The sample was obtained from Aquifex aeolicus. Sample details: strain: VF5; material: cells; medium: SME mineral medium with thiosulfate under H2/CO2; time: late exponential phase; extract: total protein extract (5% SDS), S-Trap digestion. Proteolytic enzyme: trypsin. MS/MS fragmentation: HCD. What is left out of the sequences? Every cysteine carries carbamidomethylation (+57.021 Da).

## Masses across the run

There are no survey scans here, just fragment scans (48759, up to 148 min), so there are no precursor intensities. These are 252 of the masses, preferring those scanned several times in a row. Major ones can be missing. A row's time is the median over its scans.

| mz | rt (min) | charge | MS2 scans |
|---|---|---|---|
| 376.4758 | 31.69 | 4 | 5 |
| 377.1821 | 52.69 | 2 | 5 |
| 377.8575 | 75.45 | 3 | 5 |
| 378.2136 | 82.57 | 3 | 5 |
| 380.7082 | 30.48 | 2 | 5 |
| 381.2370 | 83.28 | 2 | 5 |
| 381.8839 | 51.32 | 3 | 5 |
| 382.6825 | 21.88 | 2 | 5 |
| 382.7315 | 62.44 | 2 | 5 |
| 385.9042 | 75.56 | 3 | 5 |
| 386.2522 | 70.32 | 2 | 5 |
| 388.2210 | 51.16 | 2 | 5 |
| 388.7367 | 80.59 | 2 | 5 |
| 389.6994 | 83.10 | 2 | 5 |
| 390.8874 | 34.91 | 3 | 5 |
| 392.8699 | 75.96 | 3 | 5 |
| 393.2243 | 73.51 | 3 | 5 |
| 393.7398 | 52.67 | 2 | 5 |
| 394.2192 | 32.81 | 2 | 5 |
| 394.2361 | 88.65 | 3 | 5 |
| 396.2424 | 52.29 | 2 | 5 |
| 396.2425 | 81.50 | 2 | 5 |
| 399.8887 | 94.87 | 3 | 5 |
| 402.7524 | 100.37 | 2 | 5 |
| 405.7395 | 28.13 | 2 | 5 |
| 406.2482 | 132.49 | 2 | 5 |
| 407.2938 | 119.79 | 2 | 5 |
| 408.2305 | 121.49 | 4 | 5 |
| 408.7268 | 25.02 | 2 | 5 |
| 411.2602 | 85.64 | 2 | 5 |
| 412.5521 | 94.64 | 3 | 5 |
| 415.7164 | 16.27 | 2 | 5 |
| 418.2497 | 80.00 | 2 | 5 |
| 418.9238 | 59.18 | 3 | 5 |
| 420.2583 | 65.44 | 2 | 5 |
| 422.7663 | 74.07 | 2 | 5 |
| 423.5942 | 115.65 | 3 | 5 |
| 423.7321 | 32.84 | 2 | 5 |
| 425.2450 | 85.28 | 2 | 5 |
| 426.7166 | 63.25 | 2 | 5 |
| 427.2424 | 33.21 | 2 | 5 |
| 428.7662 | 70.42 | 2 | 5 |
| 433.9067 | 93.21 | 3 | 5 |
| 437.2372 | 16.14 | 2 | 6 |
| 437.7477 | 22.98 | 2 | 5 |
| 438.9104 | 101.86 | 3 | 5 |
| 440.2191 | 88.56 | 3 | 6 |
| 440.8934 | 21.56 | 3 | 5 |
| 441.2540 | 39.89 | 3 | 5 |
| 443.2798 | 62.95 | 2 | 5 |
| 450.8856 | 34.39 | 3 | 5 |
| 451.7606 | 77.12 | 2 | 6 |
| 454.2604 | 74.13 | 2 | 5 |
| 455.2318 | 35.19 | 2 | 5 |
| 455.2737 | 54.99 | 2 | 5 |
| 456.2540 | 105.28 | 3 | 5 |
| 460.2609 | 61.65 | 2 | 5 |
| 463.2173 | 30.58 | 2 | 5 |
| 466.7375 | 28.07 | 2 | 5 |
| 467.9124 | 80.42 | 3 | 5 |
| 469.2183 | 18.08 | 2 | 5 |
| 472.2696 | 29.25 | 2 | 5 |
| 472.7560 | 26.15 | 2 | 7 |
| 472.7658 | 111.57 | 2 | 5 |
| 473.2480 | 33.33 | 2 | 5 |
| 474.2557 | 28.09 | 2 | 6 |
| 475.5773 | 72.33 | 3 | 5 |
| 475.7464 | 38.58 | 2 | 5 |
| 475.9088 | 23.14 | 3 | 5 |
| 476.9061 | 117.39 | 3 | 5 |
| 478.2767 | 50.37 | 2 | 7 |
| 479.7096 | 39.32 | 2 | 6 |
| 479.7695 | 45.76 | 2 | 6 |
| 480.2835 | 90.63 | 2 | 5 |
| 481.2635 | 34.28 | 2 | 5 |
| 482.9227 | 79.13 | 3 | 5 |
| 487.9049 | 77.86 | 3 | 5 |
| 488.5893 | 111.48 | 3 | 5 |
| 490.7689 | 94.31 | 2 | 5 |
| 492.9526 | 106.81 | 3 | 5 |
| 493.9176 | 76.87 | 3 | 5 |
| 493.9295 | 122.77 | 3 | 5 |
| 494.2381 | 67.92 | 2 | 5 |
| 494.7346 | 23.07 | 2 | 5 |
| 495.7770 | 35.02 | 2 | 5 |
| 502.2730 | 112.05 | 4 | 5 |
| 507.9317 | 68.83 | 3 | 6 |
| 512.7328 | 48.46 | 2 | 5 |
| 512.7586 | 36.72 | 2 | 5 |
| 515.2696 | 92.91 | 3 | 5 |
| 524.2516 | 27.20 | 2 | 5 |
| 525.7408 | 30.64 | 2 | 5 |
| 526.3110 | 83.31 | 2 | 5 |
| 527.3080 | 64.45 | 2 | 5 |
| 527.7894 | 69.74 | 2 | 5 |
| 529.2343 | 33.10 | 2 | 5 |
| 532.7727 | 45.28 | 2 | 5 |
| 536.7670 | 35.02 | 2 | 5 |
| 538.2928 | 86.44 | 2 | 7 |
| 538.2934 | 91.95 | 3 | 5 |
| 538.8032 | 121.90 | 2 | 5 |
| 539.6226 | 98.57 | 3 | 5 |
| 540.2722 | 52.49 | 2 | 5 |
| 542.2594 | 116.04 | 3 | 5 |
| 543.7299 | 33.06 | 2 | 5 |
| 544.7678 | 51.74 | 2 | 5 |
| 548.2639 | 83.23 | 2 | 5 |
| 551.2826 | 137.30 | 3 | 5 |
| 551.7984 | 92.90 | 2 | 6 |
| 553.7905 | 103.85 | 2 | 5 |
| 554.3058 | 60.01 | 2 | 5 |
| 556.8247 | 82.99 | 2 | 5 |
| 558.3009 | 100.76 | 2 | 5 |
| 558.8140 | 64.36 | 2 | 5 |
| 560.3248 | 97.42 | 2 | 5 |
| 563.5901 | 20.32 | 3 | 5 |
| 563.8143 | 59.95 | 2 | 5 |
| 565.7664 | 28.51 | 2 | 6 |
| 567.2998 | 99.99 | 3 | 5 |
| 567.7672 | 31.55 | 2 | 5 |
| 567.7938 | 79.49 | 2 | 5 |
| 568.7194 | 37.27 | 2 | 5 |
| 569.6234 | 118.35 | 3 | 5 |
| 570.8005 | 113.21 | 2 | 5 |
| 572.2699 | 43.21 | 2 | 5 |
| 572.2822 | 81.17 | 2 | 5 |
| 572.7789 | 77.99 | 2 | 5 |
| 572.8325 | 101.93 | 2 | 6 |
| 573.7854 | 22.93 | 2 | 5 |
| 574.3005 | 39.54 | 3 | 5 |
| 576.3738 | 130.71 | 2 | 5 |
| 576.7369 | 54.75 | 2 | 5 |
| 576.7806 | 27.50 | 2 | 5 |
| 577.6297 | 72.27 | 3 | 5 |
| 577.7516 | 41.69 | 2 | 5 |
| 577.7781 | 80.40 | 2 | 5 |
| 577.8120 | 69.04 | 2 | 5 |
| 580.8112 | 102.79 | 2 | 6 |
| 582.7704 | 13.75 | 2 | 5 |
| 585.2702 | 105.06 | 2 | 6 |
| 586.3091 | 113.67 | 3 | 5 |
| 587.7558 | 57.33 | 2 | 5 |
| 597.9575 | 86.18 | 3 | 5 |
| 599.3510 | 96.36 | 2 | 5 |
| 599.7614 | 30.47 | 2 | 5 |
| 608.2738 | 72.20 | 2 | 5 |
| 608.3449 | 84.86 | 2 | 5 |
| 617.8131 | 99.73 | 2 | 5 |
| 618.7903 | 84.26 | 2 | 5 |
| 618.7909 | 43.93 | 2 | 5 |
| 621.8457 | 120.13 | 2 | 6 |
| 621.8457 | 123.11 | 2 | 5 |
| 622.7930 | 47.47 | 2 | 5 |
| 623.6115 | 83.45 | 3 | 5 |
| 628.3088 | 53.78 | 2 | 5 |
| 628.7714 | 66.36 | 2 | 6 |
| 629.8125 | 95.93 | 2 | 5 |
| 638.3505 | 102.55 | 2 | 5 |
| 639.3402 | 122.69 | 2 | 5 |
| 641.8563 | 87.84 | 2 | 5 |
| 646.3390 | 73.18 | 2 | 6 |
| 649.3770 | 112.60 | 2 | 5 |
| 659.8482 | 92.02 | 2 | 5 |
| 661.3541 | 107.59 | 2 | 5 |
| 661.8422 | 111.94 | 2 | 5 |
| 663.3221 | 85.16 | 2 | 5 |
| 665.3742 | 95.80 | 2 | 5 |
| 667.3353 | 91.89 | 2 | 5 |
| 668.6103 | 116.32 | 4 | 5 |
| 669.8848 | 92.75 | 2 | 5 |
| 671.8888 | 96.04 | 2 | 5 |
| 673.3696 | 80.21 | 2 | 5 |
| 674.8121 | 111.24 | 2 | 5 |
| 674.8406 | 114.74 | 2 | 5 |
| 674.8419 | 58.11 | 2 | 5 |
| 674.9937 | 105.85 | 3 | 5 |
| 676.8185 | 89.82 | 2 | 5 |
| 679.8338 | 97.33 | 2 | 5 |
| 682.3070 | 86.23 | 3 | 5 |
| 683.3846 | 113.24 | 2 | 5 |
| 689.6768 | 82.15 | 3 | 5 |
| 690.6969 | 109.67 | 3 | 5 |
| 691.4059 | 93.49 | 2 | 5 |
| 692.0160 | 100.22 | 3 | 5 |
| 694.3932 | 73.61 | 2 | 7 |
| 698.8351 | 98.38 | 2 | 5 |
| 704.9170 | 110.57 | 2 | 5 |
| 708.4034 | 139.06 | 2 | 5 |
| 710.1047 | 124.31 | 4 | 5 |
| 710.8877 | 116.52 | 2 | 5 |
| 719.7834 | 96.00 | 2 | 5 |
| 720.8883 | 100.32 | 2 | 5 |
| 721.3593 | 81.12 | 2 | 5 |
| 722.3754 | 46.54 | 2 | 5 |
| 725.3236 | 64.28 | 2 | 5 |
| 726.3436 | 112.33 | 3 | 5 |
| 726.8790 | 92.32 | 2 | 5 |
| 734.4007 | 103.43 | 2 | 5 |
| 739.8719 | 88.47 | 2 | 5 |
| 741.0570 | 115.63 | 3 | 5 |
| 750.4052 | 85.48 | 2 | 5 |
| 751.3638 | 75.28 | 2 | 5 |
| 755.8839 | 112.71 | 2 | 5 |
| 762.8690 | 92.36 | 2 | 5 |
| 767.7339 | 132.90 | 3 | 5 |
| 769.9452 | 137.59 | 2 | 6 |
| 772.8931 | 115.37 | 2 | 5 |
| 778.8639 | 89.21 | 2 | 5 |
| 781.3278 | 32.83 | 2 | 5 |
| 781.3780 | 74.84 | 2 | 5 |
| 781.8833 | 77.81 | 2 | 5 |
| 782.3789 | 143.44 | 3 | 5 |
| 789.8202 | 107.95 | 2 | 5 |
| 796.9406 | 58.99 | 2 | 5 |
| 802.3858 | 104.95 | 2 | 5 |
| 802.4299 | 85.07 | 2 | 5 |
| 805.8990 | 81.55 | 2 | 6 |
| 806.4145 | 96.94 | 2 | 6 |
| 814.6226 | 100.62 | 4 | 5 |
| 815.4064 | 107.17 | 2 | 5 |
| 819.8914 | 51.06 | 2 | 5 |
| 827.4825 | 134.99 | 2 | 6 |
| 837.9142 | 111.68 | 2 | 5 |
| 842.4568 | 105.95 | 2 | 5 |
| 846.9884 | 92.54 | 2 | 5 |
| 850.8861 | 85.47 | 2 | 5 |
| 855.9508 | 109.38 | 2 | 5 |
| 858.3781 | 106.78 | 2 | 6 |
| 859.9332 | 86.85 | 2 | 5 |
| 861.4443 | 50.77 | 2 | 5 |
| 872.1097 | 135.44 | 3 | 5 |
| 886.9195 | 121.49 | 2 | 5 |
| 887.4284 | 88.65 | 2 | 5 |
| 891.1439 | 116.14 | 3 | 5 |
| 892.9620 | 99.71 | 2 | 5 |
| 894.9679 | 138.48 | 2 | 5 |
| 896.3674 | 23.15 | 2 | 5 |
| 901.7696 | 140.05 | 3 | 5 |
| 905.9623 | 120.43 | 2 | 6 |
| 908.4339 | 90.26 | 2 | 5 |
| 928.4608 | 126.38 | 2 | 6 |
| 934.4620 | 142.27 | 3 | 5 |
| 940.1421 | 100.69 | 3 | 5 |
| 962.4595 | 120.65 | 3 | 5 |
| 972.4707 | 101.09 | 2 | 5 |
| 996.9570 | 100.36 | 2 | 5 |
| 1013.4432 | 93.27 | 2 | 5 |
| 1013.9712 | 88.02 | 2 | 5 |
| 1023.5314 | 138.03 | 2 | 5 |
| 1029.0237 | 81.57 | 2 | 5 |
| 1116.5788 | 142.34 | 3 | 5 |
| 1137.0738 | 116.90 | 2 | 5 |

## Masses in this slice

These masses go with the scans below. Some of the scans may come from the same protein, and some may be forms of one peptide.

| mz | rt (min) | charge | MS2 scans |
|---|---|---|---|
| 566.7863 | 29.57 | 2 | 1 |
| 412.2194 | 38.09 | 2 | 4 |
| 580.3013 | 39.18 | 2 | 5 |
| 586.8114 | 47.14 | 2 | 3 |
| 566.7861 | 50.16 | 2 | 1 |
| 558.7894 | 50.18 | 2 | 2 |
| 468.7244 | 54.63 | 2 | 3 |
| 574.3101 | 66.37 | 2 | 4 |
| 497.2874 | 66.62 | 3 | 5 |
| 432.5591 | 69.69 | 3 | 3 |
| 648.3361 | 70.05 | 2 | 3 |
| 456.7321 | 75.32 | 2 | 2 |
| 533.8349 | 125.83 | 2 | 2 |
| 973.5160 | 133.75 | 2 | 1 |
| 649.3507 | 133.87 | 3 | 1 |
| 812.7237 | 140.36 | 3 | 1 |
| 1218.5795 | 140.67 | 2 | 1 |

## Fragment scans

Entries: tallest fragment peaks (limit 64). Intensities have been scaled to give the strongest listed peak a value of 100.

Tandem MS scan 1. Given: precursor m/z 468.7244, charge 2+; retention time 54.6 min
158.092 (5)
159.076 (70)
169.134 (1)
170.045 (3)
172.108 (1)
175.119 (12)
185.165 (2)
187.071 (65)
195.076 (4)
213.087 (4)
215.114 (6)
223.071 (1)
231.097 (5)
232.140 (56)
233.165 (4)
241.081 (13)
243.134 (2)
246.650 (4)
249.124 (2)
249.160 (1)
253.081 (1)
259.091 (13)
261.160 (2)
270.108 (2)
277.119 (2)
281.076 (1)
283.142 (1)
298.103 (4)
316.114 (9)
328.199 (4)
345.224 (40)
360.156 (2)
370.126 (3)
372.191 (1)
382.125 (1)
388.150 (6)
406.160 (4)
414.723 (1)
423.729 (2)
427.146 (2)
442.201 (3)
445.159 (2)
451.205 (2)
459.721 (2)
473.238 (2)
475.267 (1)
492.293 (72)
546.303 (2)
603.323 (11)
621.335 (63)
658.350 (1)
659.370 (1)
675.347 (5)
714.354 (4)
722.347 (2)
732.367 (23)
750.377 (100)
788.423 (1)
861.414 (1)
Best hit: GEEEFLGR [very high, 99%]
Fragment matches: 158.09 -> y1-NH3, 159.08 -> a2, 175.12 -> y1, 187.07 -> b2, 215.11 -> y2-NH3, 231.10 -> int EE-CO, 232.14 -> y2, 233.17 -> int FL-CO, 241.08 -> int EE-H2O, 246.65 -> y4++, 249.12 -> int EF-CO, 259.09 -> int EE, 261.16 -> int FL, 277.12 -> int EF, 298.10 -> b3-H2O, 316.11 -> b3, 328.20 -> y3-NH3, 345.22 -> y3, 388.15 -> int EEF-H2O, 406.16 -> int EEF, 427.15 -> b4-H2O, 445.16 -> b4, 459.72 -> p-H2O++, 475.27 -> y4-NH3, 492.29 -> y4, 603.32 -> y5-H2O, 621.34 -> y5, 732.37 -> y6-H2O, 750.38 -> y6, 861.41 -> y7-H2O

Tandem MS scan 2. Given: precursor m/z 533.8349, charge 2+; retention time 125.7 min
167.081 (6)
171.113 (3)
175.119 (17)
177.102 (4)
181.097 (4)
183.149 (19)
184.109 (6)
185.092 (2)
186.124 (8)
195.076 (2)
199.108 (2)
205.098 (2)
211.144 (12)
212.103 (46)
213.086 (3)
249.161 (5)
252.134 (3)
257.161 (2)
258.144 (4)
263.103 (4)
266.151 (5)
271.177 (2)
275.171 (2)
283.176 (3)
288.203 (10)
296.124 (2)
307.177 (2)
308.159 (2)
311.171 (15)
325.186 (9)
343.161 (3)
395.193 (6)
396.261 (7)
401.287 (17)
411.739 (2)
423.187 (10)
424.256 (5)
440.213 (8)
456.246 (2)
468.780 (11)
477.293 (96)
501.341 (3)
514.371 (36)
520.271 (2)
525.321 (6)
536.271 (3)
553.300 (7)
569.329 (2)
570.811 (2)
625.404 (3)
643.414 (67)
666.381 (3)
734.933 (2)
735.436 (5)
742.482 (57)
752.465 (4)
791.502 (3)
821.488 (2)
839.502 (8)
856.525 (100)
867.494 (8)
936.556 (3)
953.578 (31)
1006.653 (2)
Best hit: LPNVEILLR [very high, 99%]
Fragment matches: 175.12 -> y1, 183.15 -> a2, 184.11 -> int PN-CO, 211.14 -> b2, 212.10 -> int PN, 271.18 -> y2-NH3, 288.20 -> y2, 307.18 -> b3-H2O, 308.16 -> b3-NH3, 311.17 -> int PNV, 325.19 -> b3, 343.16 -> int NVE, 396.26 -> a4, 401.29 -> y3, 424.26 -> b4, 440.21 -> int PNVE, 456.25 -> int NVEI, 468.78 -> y8-NH3++, 477.29 -> y8++, 514.37 -> y4, 525.32 -> p-NH3++, 536.27 -> b5-NH3, 553.30 -> b5, 625.40 -> y5-H2O, 643.41 -> y5, 666.38 -> b6, 742.48 -> y6, 839.50 -> y7-NH3, 856.53 -> y7, 936.56 -> y8-NH3, 953.58 -> y8

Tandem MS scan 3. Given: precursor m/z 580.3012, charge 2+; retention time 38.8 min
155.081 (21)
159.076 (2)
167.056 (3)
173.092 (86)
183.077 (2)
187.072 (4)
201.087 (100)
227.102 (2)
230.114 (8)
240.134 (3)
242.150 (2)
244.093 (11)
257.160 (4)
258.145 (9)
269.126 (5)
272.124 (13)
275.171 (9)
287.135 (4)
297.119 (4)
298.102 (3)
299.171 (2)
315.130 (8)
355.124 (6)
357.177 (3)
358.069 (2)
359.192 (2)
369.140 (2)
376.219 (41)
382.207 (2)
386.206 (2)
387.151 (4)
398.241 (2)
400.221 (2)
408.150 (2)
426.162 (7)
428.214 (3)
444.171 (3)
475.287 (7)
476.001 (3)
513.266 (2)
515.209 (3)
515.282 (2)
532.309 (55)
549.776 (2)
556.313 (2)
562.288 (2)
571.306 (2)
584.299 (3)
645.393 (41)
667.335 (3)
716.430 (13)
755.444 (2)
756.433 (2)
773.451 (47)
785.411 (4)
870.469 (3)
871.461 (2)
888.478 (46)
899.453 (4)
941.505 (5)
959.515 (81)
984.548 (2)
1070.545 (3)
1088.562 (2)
Best hit: AEADGALGVTQK [very high, 99%]
Fragment matches: 159.08 -> int AD-CO, 173.09 -> a2, 183.08 -> b2-H2O, 187.07 -> int AD, 201.09 -> b2, 230.11 -> int TQ, 242.15 -> int GAL, 244.09 -> int ADG, 257.16 -> y2-H2O, 258.15 -> y2-NH3, 272.12 -> b3, 275.17 -> y2, 299.17 -> int GALG, 315.13 -> int ADGA, 357.18 -> int DGAL, 359.19 -> y3-NH3, 369.14 -> b4-H2O, 376.22 -> y3, 386.21 -> int GVTQ, 387.15 -> b4, 426.16 -> b5-H2O, 444.17 -> b5, 475.29 -> y4, 515.21 -> b6, 515.28 -> y5-NH3, 532.31 -> y5, 645.39 -> y6, 716.43 -> y7, 755.44 -> y8-H2O, 773.45 -> y8, 870.47 -> y9-H2O, 888.48 -> y9, 941.51 -> y10-H2O, 959.52 -> y10, 1070.55 -> y11-H2O, 1088.56 -> y11

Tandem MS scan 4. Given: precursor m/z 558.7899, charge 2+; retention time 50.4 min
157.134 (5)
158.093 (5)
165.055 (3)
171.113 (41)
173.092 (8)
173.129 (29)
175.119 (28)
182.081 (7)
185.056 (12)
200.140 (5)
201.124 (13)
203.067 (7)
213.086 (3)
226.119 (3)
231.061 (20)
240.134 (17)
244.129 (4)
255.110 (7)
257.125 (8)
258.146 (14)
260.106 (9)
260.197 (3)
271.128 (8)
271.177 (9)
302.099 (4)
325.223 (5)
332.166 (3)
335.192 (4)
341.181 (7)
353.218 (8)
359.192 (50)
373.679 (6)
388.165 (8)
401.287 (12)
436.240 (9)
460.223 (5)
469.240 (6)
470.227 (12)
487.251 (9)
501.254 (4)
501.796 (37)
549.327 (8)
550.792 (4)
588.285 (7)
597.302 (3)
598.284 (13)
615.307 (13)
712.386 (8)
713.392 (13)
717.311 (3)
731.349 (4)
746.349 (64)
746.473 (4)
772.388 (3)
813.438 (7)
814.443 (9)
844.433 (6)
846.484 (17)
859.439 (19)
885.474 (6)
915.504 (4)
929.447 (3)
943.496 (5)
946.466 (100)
Best hit: AVSLMQQPDK [very high, 99%]
Fragment matches: 171.11 -> b2, 173.13 -> int SL-CO, 201.12 -> int SL, 213.09 -> int PD, 226.12 -> int QP, 240.13 -> b3-H2O, 244.13 -> y2-H2O, 257.13 -> int QQ, 258.15 -> b3, 260.11 -> int MQ, 332.17 -> int SLM, 341.18 -> y3-H2O, 353.22 -> b4-H2O, 359.19 -> y3, 373.68 -> y6++, 388.17 -> int MQQ, 460.22 -> int SLMQ, 469.24 -> y4-H2O, 470.23 -> y4-NH3, 487.25 -> y4, 597.30 -> y5-H2O, 598.28 -> y5-NH3, 615.31 -> y5, 746.35 -> y6, 859.44 -> y7, 929.45 -> y8-NH3, 946.47 -> y8
Probable second peptide in the scan: DDATYLTSTK (2+), giving 231.06 -> b2, 302.10 -> b3, 335.19 -> y3, 436.24 -> y4, 549.33 -> y5, 712.39 -> y6, 813.44 -> y7

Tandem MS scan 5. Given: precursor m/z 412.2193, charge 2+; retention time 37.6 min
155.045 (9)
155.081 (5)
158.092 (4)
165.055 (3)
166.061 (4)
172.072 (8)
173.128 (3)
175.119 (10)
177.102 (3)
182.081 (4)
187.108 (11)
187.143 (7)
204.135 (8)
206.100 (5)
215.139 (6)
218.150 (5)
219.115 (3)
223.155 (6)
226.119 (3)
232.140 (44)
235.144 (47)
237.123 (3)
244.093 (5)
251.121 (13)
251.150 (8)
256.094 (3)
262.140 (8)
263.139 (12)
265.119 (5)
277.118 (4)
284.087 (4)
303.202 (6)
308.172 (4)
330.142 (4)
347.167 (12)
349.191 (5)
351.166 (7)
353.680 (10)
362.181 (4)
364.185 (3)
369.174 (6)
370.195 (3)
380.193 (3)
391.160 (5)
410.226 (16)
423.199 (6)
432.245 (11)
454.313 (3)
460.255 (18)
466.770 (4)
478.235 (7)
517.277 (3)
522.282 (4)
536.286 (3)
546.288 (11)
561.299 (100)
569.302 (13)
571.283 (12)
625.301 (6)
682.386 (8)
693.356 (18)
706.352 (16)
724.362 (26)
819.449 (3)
Best hit: VYTIDGR [very high, 99%]
Fragment matches: 158.09 -> y1-NH3, 175.12 -> y1, 187.14 -> int TI-CO, 215.14 -> int TI, 232.14 -> y2, 235.14 -> a2, 237.12 -> int YT-CO, 263.14 -> b2, 265.12 -> int YT, 330.14 -> y3-NH3, 347.17 -> y3, 353.68 -> y6-H2O++, 364.19 -> b3, 460.26 -> y4, 561.30 -> y5, 706.35 -> y6-H2O, 724.36 -> y6
Probable second peptide in the scan: GNEIHIHGIDK (3+), giving 172.07 -> b2, 262.14 -> y2, 432.25 -> y4, 569.30 -> y5, 682.39 -> y6, 819.45 -> y7

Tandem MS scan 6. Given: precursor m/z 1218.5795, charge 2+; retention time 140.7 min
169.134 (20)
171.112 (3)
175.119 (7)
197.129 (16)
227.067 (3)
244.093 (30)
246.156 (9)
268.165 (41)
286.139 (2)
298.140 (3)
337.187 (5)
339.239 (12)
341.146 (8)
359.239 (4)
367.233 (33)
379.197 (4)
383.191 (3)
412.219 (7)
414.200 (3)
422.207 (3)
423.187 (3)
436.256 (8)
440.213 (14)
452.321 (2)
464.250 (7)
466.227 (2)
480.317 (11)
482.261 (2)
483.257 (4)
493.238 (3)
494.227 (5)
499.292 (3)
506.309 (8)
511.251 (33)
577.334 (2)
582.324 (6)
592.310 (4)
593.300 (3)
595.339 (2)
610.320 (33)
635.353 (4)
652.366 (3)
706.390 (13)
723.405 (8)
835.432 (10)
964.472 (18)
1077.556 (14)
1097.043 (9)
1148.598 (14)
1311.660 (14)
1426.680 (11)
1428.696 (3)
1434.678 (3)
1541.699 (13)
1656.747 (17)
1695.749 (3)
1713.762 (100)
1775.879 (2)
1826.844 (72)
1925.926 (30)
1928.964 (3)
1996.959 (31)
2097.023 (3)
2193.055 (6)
Best hit: DQPVAVIGDDDYAIEEAEFIAR [very high, 99%]
Fragment matches: 169.13 -> int PV-CO, 171.11 -> int VA, 175.12 -> y1, 197.13 -> int PV, 227.07 -> b2-NH3, 244.09 -> b2, 246.16 -> y2, 268.17 -> int PVA, 286.14 -> int IGD, 341.15 -> b3, 359.24 -> y3, 367.23 -> int PVAV, 412.22 -> a4, 422.21 -> b4-H2O, 423.19 -> b4-NH3, 440.21 -> b4, 480.32 -> int PVAVI, 483.26 -> a5, 493.24 -> b5-H2O, 494.23 -> b5-NH3, 506.31 -> y4, 511.25 -> b5, 582.32 -> a6, 592.31 -> b6-H2O, 593.30 -> b6-NH3, 610.32 -> b6, 635.35 -> y5, 706.39 -> y6, 723.41 -> b7, 835.43 -> y7, 964.47 -> y8, 1077.56 -> y9, 1097.04 -> y20++, 1148.60 -> y10, 1311.66 -> y11, 1426.68 -> y12, 1541.70 -> y13, 1656.75 -> y14, 1695.75 -> y15-H2O, 1713.76 -> y15, 1826.84 -> y16, 1925.93 -> y17, 1996.96 -> y18, 2193.06 -> y20

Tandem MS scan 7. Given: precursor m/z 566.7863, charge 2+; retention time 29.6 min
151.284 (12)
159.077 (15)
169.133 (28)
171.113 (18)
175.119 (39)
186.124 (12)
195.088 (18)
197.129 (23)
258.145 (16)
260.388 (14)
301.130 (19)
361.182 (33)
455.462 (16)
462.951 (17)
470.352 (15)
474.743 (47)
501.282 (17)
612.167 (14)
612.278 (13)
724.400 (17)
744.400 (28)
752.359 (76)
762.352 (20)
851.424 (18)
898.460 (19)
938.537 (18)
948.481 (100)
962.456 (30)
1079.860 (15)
Compared with scan 4, the neutral mass is about 15.99 Da heavier. The peaks in common include scan 4's b2 and b3. Shifted by that mass: that scan's y6 to 762.35, y8 to 962.46.
Best hit: AVSLM[Oxidation]QQPDK [high, 90%]
Fragment matches: 171.11 -> b2, 258.15 -> b3, 762.35 -> y6, 898.46 -> y8-CH4SO, 962.46 -> y8

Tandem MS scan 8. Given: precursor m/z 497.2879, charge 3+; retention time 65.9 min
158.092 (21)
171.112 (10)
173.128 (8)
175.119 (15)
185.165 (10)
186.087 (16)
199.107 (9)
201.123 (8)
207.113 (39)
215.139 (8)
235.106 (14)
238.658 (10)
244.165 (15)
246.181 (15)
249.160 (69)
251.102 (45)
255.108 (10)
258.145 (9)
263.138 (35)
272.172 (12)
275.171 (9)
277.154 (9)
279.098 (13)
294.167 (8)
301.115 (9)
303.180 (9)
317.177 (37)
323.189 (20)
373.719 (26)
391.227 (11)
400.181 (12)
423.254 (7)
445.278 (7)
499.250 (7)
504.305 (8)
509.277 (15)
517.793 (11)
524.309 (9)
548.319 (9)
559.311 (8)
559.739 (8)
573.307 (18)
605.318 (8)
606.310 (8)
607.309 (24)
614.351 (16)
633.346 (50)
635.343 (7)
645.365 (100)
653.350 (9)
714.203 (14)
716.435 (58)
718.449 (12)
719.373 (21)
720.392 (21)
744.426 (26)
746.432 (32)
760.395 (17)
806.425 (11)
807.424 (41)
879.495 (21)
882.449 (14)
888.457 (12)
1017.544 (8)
Best hit: HRPIEIVGDQVVK [very high, 99%]
Fragment matches: 173.13 -> y3++, 246.18 -> y2, 294.17 -> b2, 301.12 -> int GDQ, 317.18 -> b5++, 373.72 -> b6++, 400.18 -> int VGDQ, 423.25 -> b7++, 504.31 -> b4, 509.28 -> b9++, 573.31 -> b10++, 633.35 -> b5, 744.43 -> y7, 746.43 -> b6, 1017.54 -> b9

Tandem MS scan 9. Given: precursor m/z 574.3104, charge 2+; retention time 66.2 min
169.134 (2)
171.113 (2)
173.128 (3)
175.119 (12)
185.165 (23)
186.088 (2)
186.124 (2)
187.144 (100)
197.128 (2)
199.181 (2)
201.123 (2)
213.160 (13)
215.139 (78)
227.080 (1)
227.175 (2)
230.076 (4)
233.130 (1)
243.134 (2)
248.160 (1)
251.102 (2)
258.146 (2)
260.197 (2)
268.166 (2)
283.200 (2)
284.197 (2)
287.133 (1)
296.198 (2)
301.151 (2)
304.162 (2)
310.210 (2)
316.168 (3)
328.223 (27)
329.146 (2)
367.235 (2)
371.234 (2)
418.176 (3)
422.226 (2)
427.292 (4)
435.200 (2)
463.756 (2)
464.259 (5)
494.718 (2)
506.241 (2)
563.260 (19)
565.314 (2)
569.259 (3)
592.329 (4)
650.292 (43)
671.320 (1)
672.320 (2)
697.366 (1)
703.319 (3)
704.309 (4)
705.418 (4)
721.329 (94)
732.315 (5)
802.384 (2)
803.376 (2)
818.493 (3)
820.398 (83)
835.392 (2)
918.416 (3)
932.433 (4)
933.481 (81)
Best hit: TIIVASGAMER [very high, 99%]
Fragment matches: 171.11 -> int VA, 175.12 -> y1, 185.17 -> int IV-CO, 187.14 -> a2, 197.13 -> b2-H2O, 199.18 -> int II-CO, 213.16 -> int IV, 215.14 -> b2, 227.18 -> int II, 258.15 -> int VAS, 284.20 -> int IVA, 287.13 -> y2-NH3, 304.16 -> y2, 310.21 -> b3-H2O, 328.22 -> b3, 418.18 -> y3-NH3, 427.29 -> b4, 435.20 -> y3, 506.24 -> y4, 563.26 -> y5, 650.29 -> y6, 703.32 -> y7-H2O, 704.31 -> y7-NH3, 721.33 -> y7, 802.38 -> y8-H2O, 803.38 -> y8-NH3, 820.40 -> y8, 933.48 -> y9

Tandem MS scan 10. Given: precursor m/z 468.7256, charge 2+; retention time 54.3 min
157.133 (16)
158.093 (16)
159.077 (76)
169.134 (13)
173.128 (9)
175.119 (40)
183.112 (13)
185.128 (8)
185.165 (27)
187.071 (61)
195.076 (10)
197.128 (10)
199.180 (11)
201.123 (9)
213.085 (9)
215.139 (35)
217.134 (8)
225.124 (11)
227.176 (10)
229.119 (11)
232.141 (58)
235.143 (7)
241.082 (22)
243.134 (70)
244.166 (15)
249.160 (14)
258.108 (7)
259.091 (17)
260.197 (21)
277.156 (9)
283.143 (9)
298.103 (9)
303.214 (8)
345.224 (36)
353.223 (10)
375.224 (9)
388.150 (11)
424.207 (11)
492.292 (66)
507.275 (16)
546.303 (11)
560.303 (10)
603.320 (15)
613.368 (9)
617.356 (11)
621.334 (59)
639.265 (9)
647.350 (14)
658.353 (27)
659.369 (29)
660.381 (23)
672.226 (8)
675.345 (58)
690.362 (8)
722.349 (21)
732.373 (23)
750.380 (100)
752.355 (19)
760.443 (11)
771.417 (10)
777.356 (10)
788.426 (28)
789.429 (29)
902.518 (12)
The same precursor as scan 1 and at about the same time. Recurring here: scan 1's b2, y1, y2, y3, y4, y5 and y6.
Best hit: GEEEFLGR [very high, 99%]
Fragment matches: 158.09 -> y1-NH3, 159.08 -> a2, 175.12 -> y1, 187.07 -> b2, 232.14 -> y2, 241.08 -> int EE-H2O, 259.09 -> int EE, 298.10 -> b3-H2O, 345.22 -> y3, 492.29 -> y4, 603.32 -> y5-H2O, 621.33 -> y5, 732.37 -> y6-H2O, 750.38 -> y6

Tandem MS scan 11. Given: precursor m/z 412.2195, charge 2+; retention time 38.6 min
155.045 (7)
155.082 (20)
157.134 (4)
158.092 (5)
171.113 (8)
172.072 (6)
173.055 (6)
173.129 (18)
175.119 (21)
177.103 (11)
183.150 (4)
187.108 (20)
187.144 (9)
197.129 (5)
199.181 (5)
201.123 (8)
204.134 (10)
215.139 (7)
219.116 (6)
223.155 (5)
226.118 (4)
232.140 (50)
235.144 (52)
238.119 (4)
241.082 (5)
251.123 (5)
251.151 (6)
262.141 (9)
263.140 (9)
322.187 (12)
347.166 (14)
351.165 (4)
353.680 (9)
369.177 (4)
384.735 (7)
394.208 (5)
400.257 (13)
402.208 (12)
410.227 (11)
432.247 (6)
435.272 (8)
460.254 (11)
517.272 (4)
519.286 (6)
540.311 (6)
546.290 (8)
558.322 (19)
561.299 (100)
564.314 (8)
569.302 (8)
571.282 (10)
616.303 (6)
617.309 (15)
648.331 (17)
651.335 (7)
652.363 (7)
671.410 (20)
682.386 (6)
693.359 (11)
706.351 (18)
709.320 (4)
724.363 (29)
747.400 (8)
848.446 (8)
The same precursor as scan 5. Recurring here: that scan's b2, y1, y2, y3, y4, y5 and y6.
Best hit: VYTIDGR [very high, 99%]
Fragment matches: 158.09 -> y1-NH3, 173.06 -> int DG, 175.12 -> y1, 187.14 -> int TI-CO, 197.13 -> int TI-H2O, 215.14 -> int TI, 232.14 -> y2, 235.14 -> a2, 263.14 -> b2, 347.17 -> y3, 353.68 -> y6-H2O++, 460.25 -> y4, 561.30 -> y5, 706.35 -> y6-H2O, 724.36 -> y6

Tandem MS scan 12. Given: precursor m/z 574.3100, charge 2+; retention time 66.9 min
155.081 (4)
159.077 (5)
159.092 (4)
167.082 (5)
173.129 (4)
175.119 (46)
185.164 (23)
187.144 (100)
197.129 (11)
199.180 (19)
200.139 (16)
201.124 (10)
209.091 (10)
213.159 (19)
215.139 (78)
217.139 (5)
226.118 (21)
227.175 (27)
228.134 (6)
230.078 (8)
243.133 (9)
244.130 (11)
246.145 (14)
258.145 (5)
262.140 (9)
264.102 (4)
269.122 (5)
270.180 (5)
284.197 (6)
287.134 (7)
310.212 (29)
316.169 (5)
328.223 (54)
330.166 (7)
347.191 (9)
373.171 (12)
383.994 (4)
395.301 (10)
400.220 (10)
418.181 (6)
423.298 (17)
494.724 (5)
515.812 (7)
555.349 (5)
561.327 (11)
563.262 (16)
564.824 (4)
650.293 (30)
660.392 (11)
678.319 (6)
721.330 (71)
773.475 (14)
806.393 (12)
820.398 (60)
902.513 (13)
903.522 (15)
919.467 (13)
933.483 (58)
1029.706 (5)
Same precursor as scan 9. Recurring here: that scan's b2, b3, y1, y5, y6, y7, y8 and y9.
Best hit: TIIVASGAMER [very high, 99%]
Fragment matches: 159.08 -> int AS, 175.12 -> y1, 185.16 -> int IV-CO, 187.14 -> a2, 197.13 -> b2-H2O, 199.18 -> int II-CO, 213.16 -> int IV, 215.14 -> b2, 227.18 -> int II, 258.15 -> int VAS, 284.20 -> int IVA, 287.13 -> y2-NH3, 310.21 -> b3-H2O, 328.22 -> b3, 563.26 -> y5, 650.29 -> y6, 721.33 -> y7, 820.40 -> y8, 933.48 -> y9
Probable second peptide in the scan: DKELVSLVDK (2+), giving 244.13 -> b2, 262.14 -> y2, 373.17 -> b3, 561.33 -> y5, 660.39 -> y6, 773.48 -> y7

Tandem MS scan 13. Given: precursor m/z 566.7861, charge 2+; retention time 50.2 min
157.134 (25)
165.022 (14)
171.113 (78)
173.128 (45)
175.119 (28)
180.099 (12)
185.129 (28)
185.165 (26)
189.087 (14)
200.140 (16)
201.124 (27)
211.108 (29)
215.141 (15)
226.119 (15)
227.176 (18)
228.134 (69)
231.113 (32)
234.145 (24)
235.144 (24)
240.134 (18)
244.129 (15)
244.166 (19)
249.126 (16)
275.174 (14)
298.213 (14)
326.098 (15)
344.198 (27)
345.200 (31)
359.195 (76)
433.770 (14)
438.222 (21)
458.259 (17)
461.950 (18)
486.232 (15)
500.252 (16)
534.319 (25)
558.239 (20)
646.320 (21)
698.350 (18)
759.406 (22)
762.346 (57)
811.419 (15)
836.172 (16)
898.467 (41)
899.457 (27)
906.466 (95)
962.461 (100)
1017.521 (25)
Same precursor as scan 7, but 21 min later. The peaks in common include scan 7's b2, y6 and y8.
Best hit: AVSLM[Oxidation]QQPDK [very high, 99%]
Fragment matches: 171.11 -> b2, 240.13 -> b3-H2O, 244.13 -> y2-H2O, 359.20 -> y3, 438.22 -> y7++, 500.25 -> b5-H2O, 646.32 -> b6, 698.35 -> y6-CH4SO, 762.35 -> y6, 898.47 -> y8-CH4SO, 962.46 -> y8

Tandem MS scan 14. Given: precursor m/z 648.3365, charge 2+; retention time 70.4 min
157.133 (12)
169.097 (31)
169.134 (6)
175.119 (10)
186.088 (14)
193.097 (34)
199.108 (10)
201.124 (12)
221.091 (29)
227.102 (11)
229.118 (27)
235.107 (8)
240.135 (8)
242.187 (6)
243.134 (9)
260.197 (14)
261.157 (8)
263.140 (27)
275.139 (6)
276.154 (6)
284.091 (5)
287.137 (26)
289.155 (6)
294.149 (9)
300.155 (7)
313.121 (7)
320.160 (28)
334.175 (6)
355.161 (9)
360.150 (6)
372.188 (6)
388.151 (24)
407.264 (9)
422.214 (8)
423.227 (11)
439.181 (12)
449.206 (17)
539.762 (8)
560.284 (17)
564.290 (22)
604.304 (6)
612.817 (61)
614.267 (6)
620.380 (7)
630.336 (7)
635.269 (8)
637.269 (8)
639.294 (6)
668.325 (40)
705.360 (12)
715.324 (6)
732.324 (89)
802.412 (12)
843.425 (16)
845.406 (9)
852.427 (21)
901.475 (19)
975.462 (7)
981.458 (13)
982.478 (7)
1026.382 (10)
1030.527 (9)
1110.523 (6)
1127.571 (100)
Best hit: APPEVIEHFEK [very high, 99%]
Fragment matches: 169.10 -> b2, 276.15 -> y2, 423.23 -> y3, 560.28 -> y4, 564.29 -> y9++, 604.30 -> y10-NH3++, 612.82 -> y10++, 705.36 -> int PEVIEH, 802.41 -> y6, 901.48 -> y7, 1030.53 -> y8, 1127.57 -> y9
Probable second peptide in the scan: GYVELPPEDM[Oxidation]K (2+), giving 221.09 -> b2, 294.15 -> y2, 320.16 -> b3, 449.21 -> b4, 635.27 -> y5, 732.32 -> y6, 845.41 -> y7

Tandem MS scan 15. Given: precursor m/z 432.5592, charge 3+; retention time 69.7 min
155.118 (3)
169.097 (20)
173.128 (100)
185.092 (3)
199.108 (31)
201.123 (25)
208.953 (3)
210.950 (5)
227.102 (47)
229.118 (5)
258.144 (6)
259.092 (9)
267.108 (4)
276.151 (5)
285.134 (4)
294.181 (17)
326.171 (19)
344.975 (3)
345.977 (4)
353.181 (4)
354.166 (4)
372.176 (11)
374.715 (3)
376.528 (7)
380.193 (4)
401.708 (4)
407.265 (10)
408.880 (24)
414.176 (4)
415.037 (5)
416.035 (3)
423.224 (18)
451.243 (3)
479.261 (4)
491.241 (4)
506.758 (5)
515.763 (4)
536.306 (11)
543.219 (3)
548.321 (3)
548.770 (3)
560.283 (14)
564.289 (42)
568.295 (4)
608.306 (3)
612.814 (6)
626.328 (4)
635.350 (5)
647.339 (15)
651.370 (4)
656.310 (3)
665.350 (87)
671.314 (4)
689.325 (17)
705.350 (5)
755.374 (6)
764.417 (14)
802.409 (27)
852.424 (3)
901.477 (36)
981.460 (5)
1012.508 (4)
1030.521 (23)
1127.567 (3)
Same neutral mass as scan 14, in a different charge state. The peaks in common include that scan's y3, y4, y6, y7, y8, y9, y9++ and y10++.
Best hit: APPEVIEHFEK [very high, 99%]
Fragment matches: 169.10 -> b2, 258.14 -> y2-H2O, 326.17 -> int PEV, 376.53 -> y9+++, 380.19 -> int IEH, 401.71 -> y6++, 408.88 -> y10+++, 414.18 -> int EHF, 423.22 -> y3, 451.24 -> y7++, 479.26 -> int VIEH, 506.76 -> y8-H2O++, 515.76 -> y8++, 536.31 -> int PPEVI, 543.22 -> int EHFE, 560.28 -> y4, 564.29 -> y9++, 568.30 -> int PEVIE, 612.81 -> y10++, 665.35 -> int PPEVIE, 671.31 -> y5-H2O, 689.33 -> y5, 802.41 -> y6, 901.48 -> y7, 1012.51 -> y8-H2O, 1030.52 -> y8, 1127.57 -> y9

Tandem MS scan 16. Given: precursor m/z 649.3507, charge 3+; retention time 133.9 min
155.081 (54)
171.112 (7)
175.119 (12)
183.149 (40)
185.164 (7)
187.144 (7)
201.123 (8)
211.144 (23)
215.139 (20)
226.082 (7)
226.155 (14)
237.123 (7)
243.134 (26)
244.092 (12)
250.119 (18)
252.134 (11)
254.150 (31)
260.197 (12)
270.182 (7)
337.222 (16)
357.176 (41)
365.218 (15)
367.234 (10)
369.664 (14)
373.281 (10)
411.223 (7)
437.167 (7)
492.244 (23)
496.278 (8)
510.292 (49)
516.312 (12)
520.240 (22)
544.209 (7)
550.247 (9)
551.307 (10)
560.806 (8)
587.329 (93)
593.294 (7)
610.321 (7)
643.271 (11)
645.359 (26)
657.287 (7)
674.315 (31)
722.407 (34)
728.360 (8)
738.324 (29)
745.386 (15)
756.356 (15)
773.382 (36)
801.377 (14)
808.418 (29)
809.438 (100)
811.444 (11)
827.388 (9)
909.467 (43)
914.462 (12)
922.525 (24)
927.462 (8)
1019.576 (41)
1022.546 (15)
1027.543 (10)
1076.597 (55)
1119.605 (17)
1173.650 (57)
Best hit: IENYPGVPGPLSGYELLK [high, 90%]
Fragment matches: 155.08 -> int PG, 183.15 -> int PL-CO, 187.14 -> y3++, 201.12 -> int LS, 211.14 -> int PL, 215.14 -> a2, 226.08 -> int EN-H2O, 243.13 -> b2, 244.09 -> int EN, 252.13 -> int PGP, 254.15 -> int PGV, 260.20 -> y2, 357.18 -> b3, 365.22 -> int PGPL, 373.28 -> y3, 437.17 -> int SGYE, 492.24 -> a4, 510.29 -> y9++, 520.24 -> b4, 587.33 -> y11++, 657.29 -> b6-NH3, 674.32 -> b6, 722.41 -> y6, 745.39 -> a7, 756.36 -> b7-NH3, 773.38 -> b7, 809.44 -> y7, 922.53 -> y8, 927.46 -> b9, 1019.58 -> y9, 1076.60 -> y10, 1173.65 -> y11

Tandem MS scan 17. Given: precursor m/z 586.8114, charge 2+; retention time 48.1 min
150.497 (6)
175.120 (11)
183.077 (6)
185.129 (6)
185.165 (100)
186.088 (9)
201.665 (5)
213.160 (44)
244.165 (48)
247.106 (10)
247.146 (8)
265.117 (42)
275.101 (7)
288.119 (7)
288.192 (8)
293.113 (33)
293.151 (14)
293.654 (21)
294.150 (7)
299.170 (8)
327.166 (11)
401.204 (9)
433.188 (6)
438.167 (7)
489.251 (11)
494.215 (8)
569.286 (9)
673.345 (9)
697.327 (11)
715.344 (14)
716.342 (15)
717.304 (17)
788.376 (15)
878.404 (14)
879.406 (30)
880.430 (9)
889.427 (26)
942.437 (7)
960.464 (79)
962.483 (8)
Best hit: VIATDLNSDPK [very high, 99%]
Fragment matches: 185.13 -> int IA, 185.17 -> a2, 213.16 -> b2, 244.17 -> y2, 288.12 -> int ATD, 401.20 -> int IATD, 673.35 -> y6, 788.38 -> y7, 889.43 -> y8, 960.46 -> y9

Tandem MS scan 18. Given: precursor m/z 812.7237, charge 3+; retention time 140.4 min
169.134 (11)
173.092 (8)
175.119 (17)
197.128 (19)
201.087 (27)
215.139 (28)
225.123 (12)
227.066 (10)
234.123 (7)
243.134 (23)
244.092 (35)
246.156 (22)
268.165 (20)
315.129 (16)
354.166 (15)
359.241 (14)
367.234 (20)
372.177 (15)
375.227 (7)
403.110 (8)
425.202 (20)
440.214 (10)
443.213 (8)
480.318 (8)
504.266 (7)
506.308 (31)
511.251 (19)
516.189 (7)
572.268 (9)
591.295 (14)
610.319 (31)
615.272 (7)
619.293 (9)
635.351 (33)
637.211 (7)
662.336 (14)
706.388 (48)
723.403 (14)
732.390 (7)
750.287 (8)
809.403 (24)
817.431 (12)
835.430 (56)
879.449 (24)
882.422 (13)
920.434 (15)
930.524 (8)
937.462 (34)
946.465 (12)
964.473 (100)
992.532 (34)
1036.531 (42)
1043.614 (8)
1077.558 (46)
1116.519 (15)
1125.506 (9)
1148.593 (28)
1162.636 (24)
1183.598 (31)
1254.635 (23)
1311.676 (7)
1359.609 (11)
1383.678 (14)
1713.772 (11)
The same neutral mass as scan 6, in a different charge state and at about the same time. Shared peaks include scan 6's y4, y5, y6, y7, y8, y9, y10 and y15.
Best hit: DQPVAVIGDDDYAIEEAEFIAR [very high, 99%]
Fragment matches: 169.13 -> int PV-CO, 173.09 -> int EA-CO, 175.12 -> y1, 197.13 -> int PV, 201.09 -> int EA, 227.07 -> b2-NH3, 244.09 -> b2, 246.16 -> y2, 268.17 -> int PVA, 359.24 -> y3, 367.23 -> int PVAV, 403.11 -> int GDDD, 440.21 -> b4, 480.32 -> int PVAVI, 506.31 -> y4, 511.25 -> b5, 610.32 -> b6, 635.35 -> y5, 706.39 -> y6, 723.40 -> b7, 835.43 -> y7, 946.47 -> y8-H2O, 964.47 -> y8, 1077.56 -> y9, 1125.51 -> b11, 1148.59 -> y10, 1359.61 -> b13, 1713.77 -> y15
Probable second peptide in the scan: ELEAFVQFASELDK (2+), giving 243.13 -> b2, 372.18 -> b3, 375.23 -> y3, 443.21 -> b4, 504.27 -> y4, 591.30 -> y5, 662.34 -> y6, 809.40 -> y7, 937.46 -> y8, 1036.53 -> y9, 1183.60 -> y10, 1254.64 -> y11, 1383.68 -> y12

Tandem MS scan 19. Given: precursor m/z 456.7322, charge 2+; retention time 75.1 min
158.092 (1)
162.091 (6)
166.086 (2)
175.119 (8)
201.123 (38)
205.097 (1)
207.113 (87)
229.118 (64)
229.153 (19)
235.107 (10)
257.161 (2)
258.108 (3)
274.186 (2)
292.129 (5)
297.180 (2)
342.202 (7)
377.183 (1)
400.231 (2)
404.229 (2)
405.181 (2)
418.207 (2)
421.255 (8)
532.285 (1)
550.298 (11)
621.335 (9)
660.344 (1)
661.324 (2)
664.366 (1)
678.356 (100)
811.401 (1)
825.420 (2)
Best hit: SFGAEFVR [very high, 99%]
Fragment matches: 158.09 -> y1-NH3, 175.12 -> y1, 205.10 -> int FG, 207.11 -> a2, 235.11 -> b2, 257.16 -> y2-NH3, 258.11 -> int GAE, 274.19 -> y2, 292.13 -> b3, 404.23 -> y3-NH3, 421.26 -> y3, 532.29 -> y4-H2O, 550.30 -> y4, 621.34 -> y5, 660.34 -> y6-H2O, 661.32 -> y6-NH3, 678.36 -> y6, 825.42 -> y7

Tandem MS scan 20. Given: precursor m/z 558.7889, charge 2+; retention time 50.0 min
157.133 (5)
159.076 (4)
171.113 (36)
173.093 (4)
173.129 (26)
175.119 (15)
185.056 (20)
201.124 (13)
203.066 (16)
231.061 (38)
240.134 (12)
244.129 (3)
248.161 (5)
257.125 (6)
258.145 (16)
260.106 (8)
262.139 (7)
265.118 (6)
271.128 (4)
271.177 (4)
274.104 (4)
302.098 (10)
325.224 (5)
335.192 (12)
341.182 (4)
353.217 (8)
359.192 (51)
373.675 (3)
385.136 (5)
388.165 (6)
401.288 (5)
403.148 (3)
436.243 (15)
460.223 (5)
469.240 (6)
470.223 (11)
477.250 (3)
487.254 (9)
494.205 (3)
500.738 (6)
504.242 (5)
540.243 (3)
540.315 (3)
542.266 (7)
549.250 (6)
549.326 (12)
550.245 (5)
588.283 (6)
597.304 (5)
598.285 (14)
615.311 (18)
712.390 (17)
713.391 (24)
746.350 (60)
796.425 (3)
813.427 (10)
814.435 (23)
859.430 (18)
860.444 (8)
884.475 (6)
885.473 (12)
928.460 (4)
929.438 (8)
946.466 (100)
The same precursor as scan 4 and at about the same time. The peaks in common include that scan's b3, y3, y4, y5, y6, y6++, y7 and y8.
Best hit: AVSLMQQPDK [very high, 99%]
Fragment matches: 171.11 -> b2, 173.13 -> int SL-CO, 201.12 -> int SL, 240.13 -> b3-H2O, 244.13 -> y2-H2O, 257.13 -> int QQ, 258.15 -> b3, 260.11 -> int MQ, 262.14 -> y2, 341.18 -> y3-H2O, 353.22 -> b4-H2O, 359.19 -> y3, 373.68 -> y6++, 388.17 -> int MQQ, 460.22 -> int SLMQ, 469.24 -> y4-H2O, 470.22 -> y4-NH3, 487.25 -> y4, 597.30 -> y5-H2O, 598.29 -> y5-NH3, 615.31 -> y5, 746.35 -> y6, 859.43 -> y7, 928.46 -> y8-H2O, 929.44 -> y8-NH3, 946.47 -> y8
Probable second peptide in the scan: DDATYLTSTK (2+), giving 231.06 -> b2, 248.16 -> y2, 302.10 -> b3, 335.19 -> y3, 403.15 -> b4, 436.24 -> y4, 549.33 -> y5, 712.39 -> y6, 884.48 -> y8

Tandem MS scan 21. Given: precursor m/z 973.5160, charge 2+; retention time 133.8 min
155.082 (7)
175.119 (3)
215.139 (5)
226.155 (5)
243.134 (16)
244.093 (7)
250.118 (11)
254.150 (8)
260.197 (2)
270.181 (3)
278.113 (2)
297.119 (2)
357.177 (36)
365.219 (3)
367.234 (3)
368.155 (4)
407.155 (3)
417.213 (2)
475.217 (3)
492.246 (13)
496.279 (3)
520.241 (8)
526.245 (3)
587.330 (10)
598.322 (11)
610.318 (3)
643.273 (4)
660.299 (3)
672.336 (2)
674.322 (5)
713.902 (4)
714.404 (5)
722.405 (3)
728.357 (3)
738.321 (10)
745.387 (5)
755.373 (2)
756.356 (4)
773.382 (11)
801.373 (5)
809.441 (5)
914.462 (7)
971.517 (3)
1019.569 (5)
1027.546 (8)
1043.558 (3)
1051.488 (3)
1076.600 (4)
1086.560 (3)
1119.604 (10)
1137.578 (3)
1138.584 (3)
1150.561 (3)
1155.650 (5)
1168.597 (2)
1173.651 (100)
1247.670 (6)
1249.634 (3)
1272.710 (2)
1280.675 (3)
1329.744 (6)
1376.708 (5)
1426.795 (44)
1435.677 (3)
The same neutral mass as scan 16, at another charge and at about the same time. The peaks in common include that scan's b7, y2, y6, y7, y9, y10, y11 and y11++.
Best hit: IENYPGVPGPLSGYELLK [very high, 99%]
Fragment matches: 155.08 -> int PG, 215.14 -> a2, 243.13 -> b2, 244.09 -> int EN, 250.12 -> int NY-CO, 254.15 -> int PGV, 260.20 -> y2, 278.11 -> int NY, 357.18 -> b3, 365.22 -> int PGPL, 407.16 -> int ENY, 417.21 -> int YPGV, 492.25 -> a4, 520.24 -> b4, 587.33 -> y11++, 713.90 -> y14++, 714.40 -> y14++ iso1, 722.41 -> y6, 745.39 -> a7, 755.37 -> b7-H2O, 756.36 -> b7-NH3, 773.38 -> b7, 809.44 -> y7, 1019.57 -> y9, 1076.60 -> y10, 1155.65 -> y11-H2O, 1173.65 -> y11, 1272.71 -> y12, 1329.74 -> y13, 1426.80 -> y14

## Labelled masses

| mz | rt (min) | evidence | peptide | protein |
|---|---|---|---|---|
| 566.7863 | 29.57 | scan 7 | AVSLM[Oxidation]QQPDK | trxB |
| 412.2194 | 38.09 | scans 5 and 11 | VYTIDGR | trxB |
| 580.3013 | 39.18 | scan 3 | AEADGALGVTQK | trxB |
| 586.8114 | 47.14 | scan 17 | VIATDLNSDPK | trxB |
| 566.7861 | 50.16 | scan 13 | AVSLM[Oxidation]QQPDK | trxB |
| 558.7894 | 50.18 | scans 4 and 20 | AVSLMQQPDK | trxB |
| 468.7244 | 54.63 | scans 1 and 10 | GEEEFLGR | trxB |
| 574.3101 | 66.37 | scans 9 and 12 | TIIVASGAMER | trxB |
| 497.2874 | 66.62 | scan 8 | HRPIEIVGDQVVK | trxB |
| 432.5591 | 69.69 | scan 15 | APPEVIEHFEK | trxB |
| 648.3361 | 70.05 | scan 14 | APPEVIEHFEK | trxB |
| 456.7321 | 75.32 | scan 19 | SFGAEFVR | trxB |
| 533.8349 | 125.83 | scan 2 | LPNVEILLR | trxB |
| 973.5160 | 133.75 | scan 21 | IENYPGVPGPLSGYELLK | trxB |
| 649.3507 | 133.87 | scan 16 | IENYPGVPGPLSGYELLK | trxB |
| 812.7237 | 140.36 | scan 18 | DQPVAVIGDDDYAIEEAEFIAR | trxB |
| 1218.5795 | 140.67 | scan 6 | DQPVAVIGDDDYAIEEAEFIAR | trxB |

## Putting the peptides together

- Scans 1, 2, 3, 4, 5, 6, 7, 8, 9, 10, 11, 12, 13, 14, 15, 16, 17, 18, 19, 20 and 21: 12 peptides of Thioredoxin reductase (trxB, O66790). These scans cover residues 2-11, 44-73, 81-88, 91-101, 103-109, 115-125, 131-138, 153-174 and 190-222 of its 323 residues.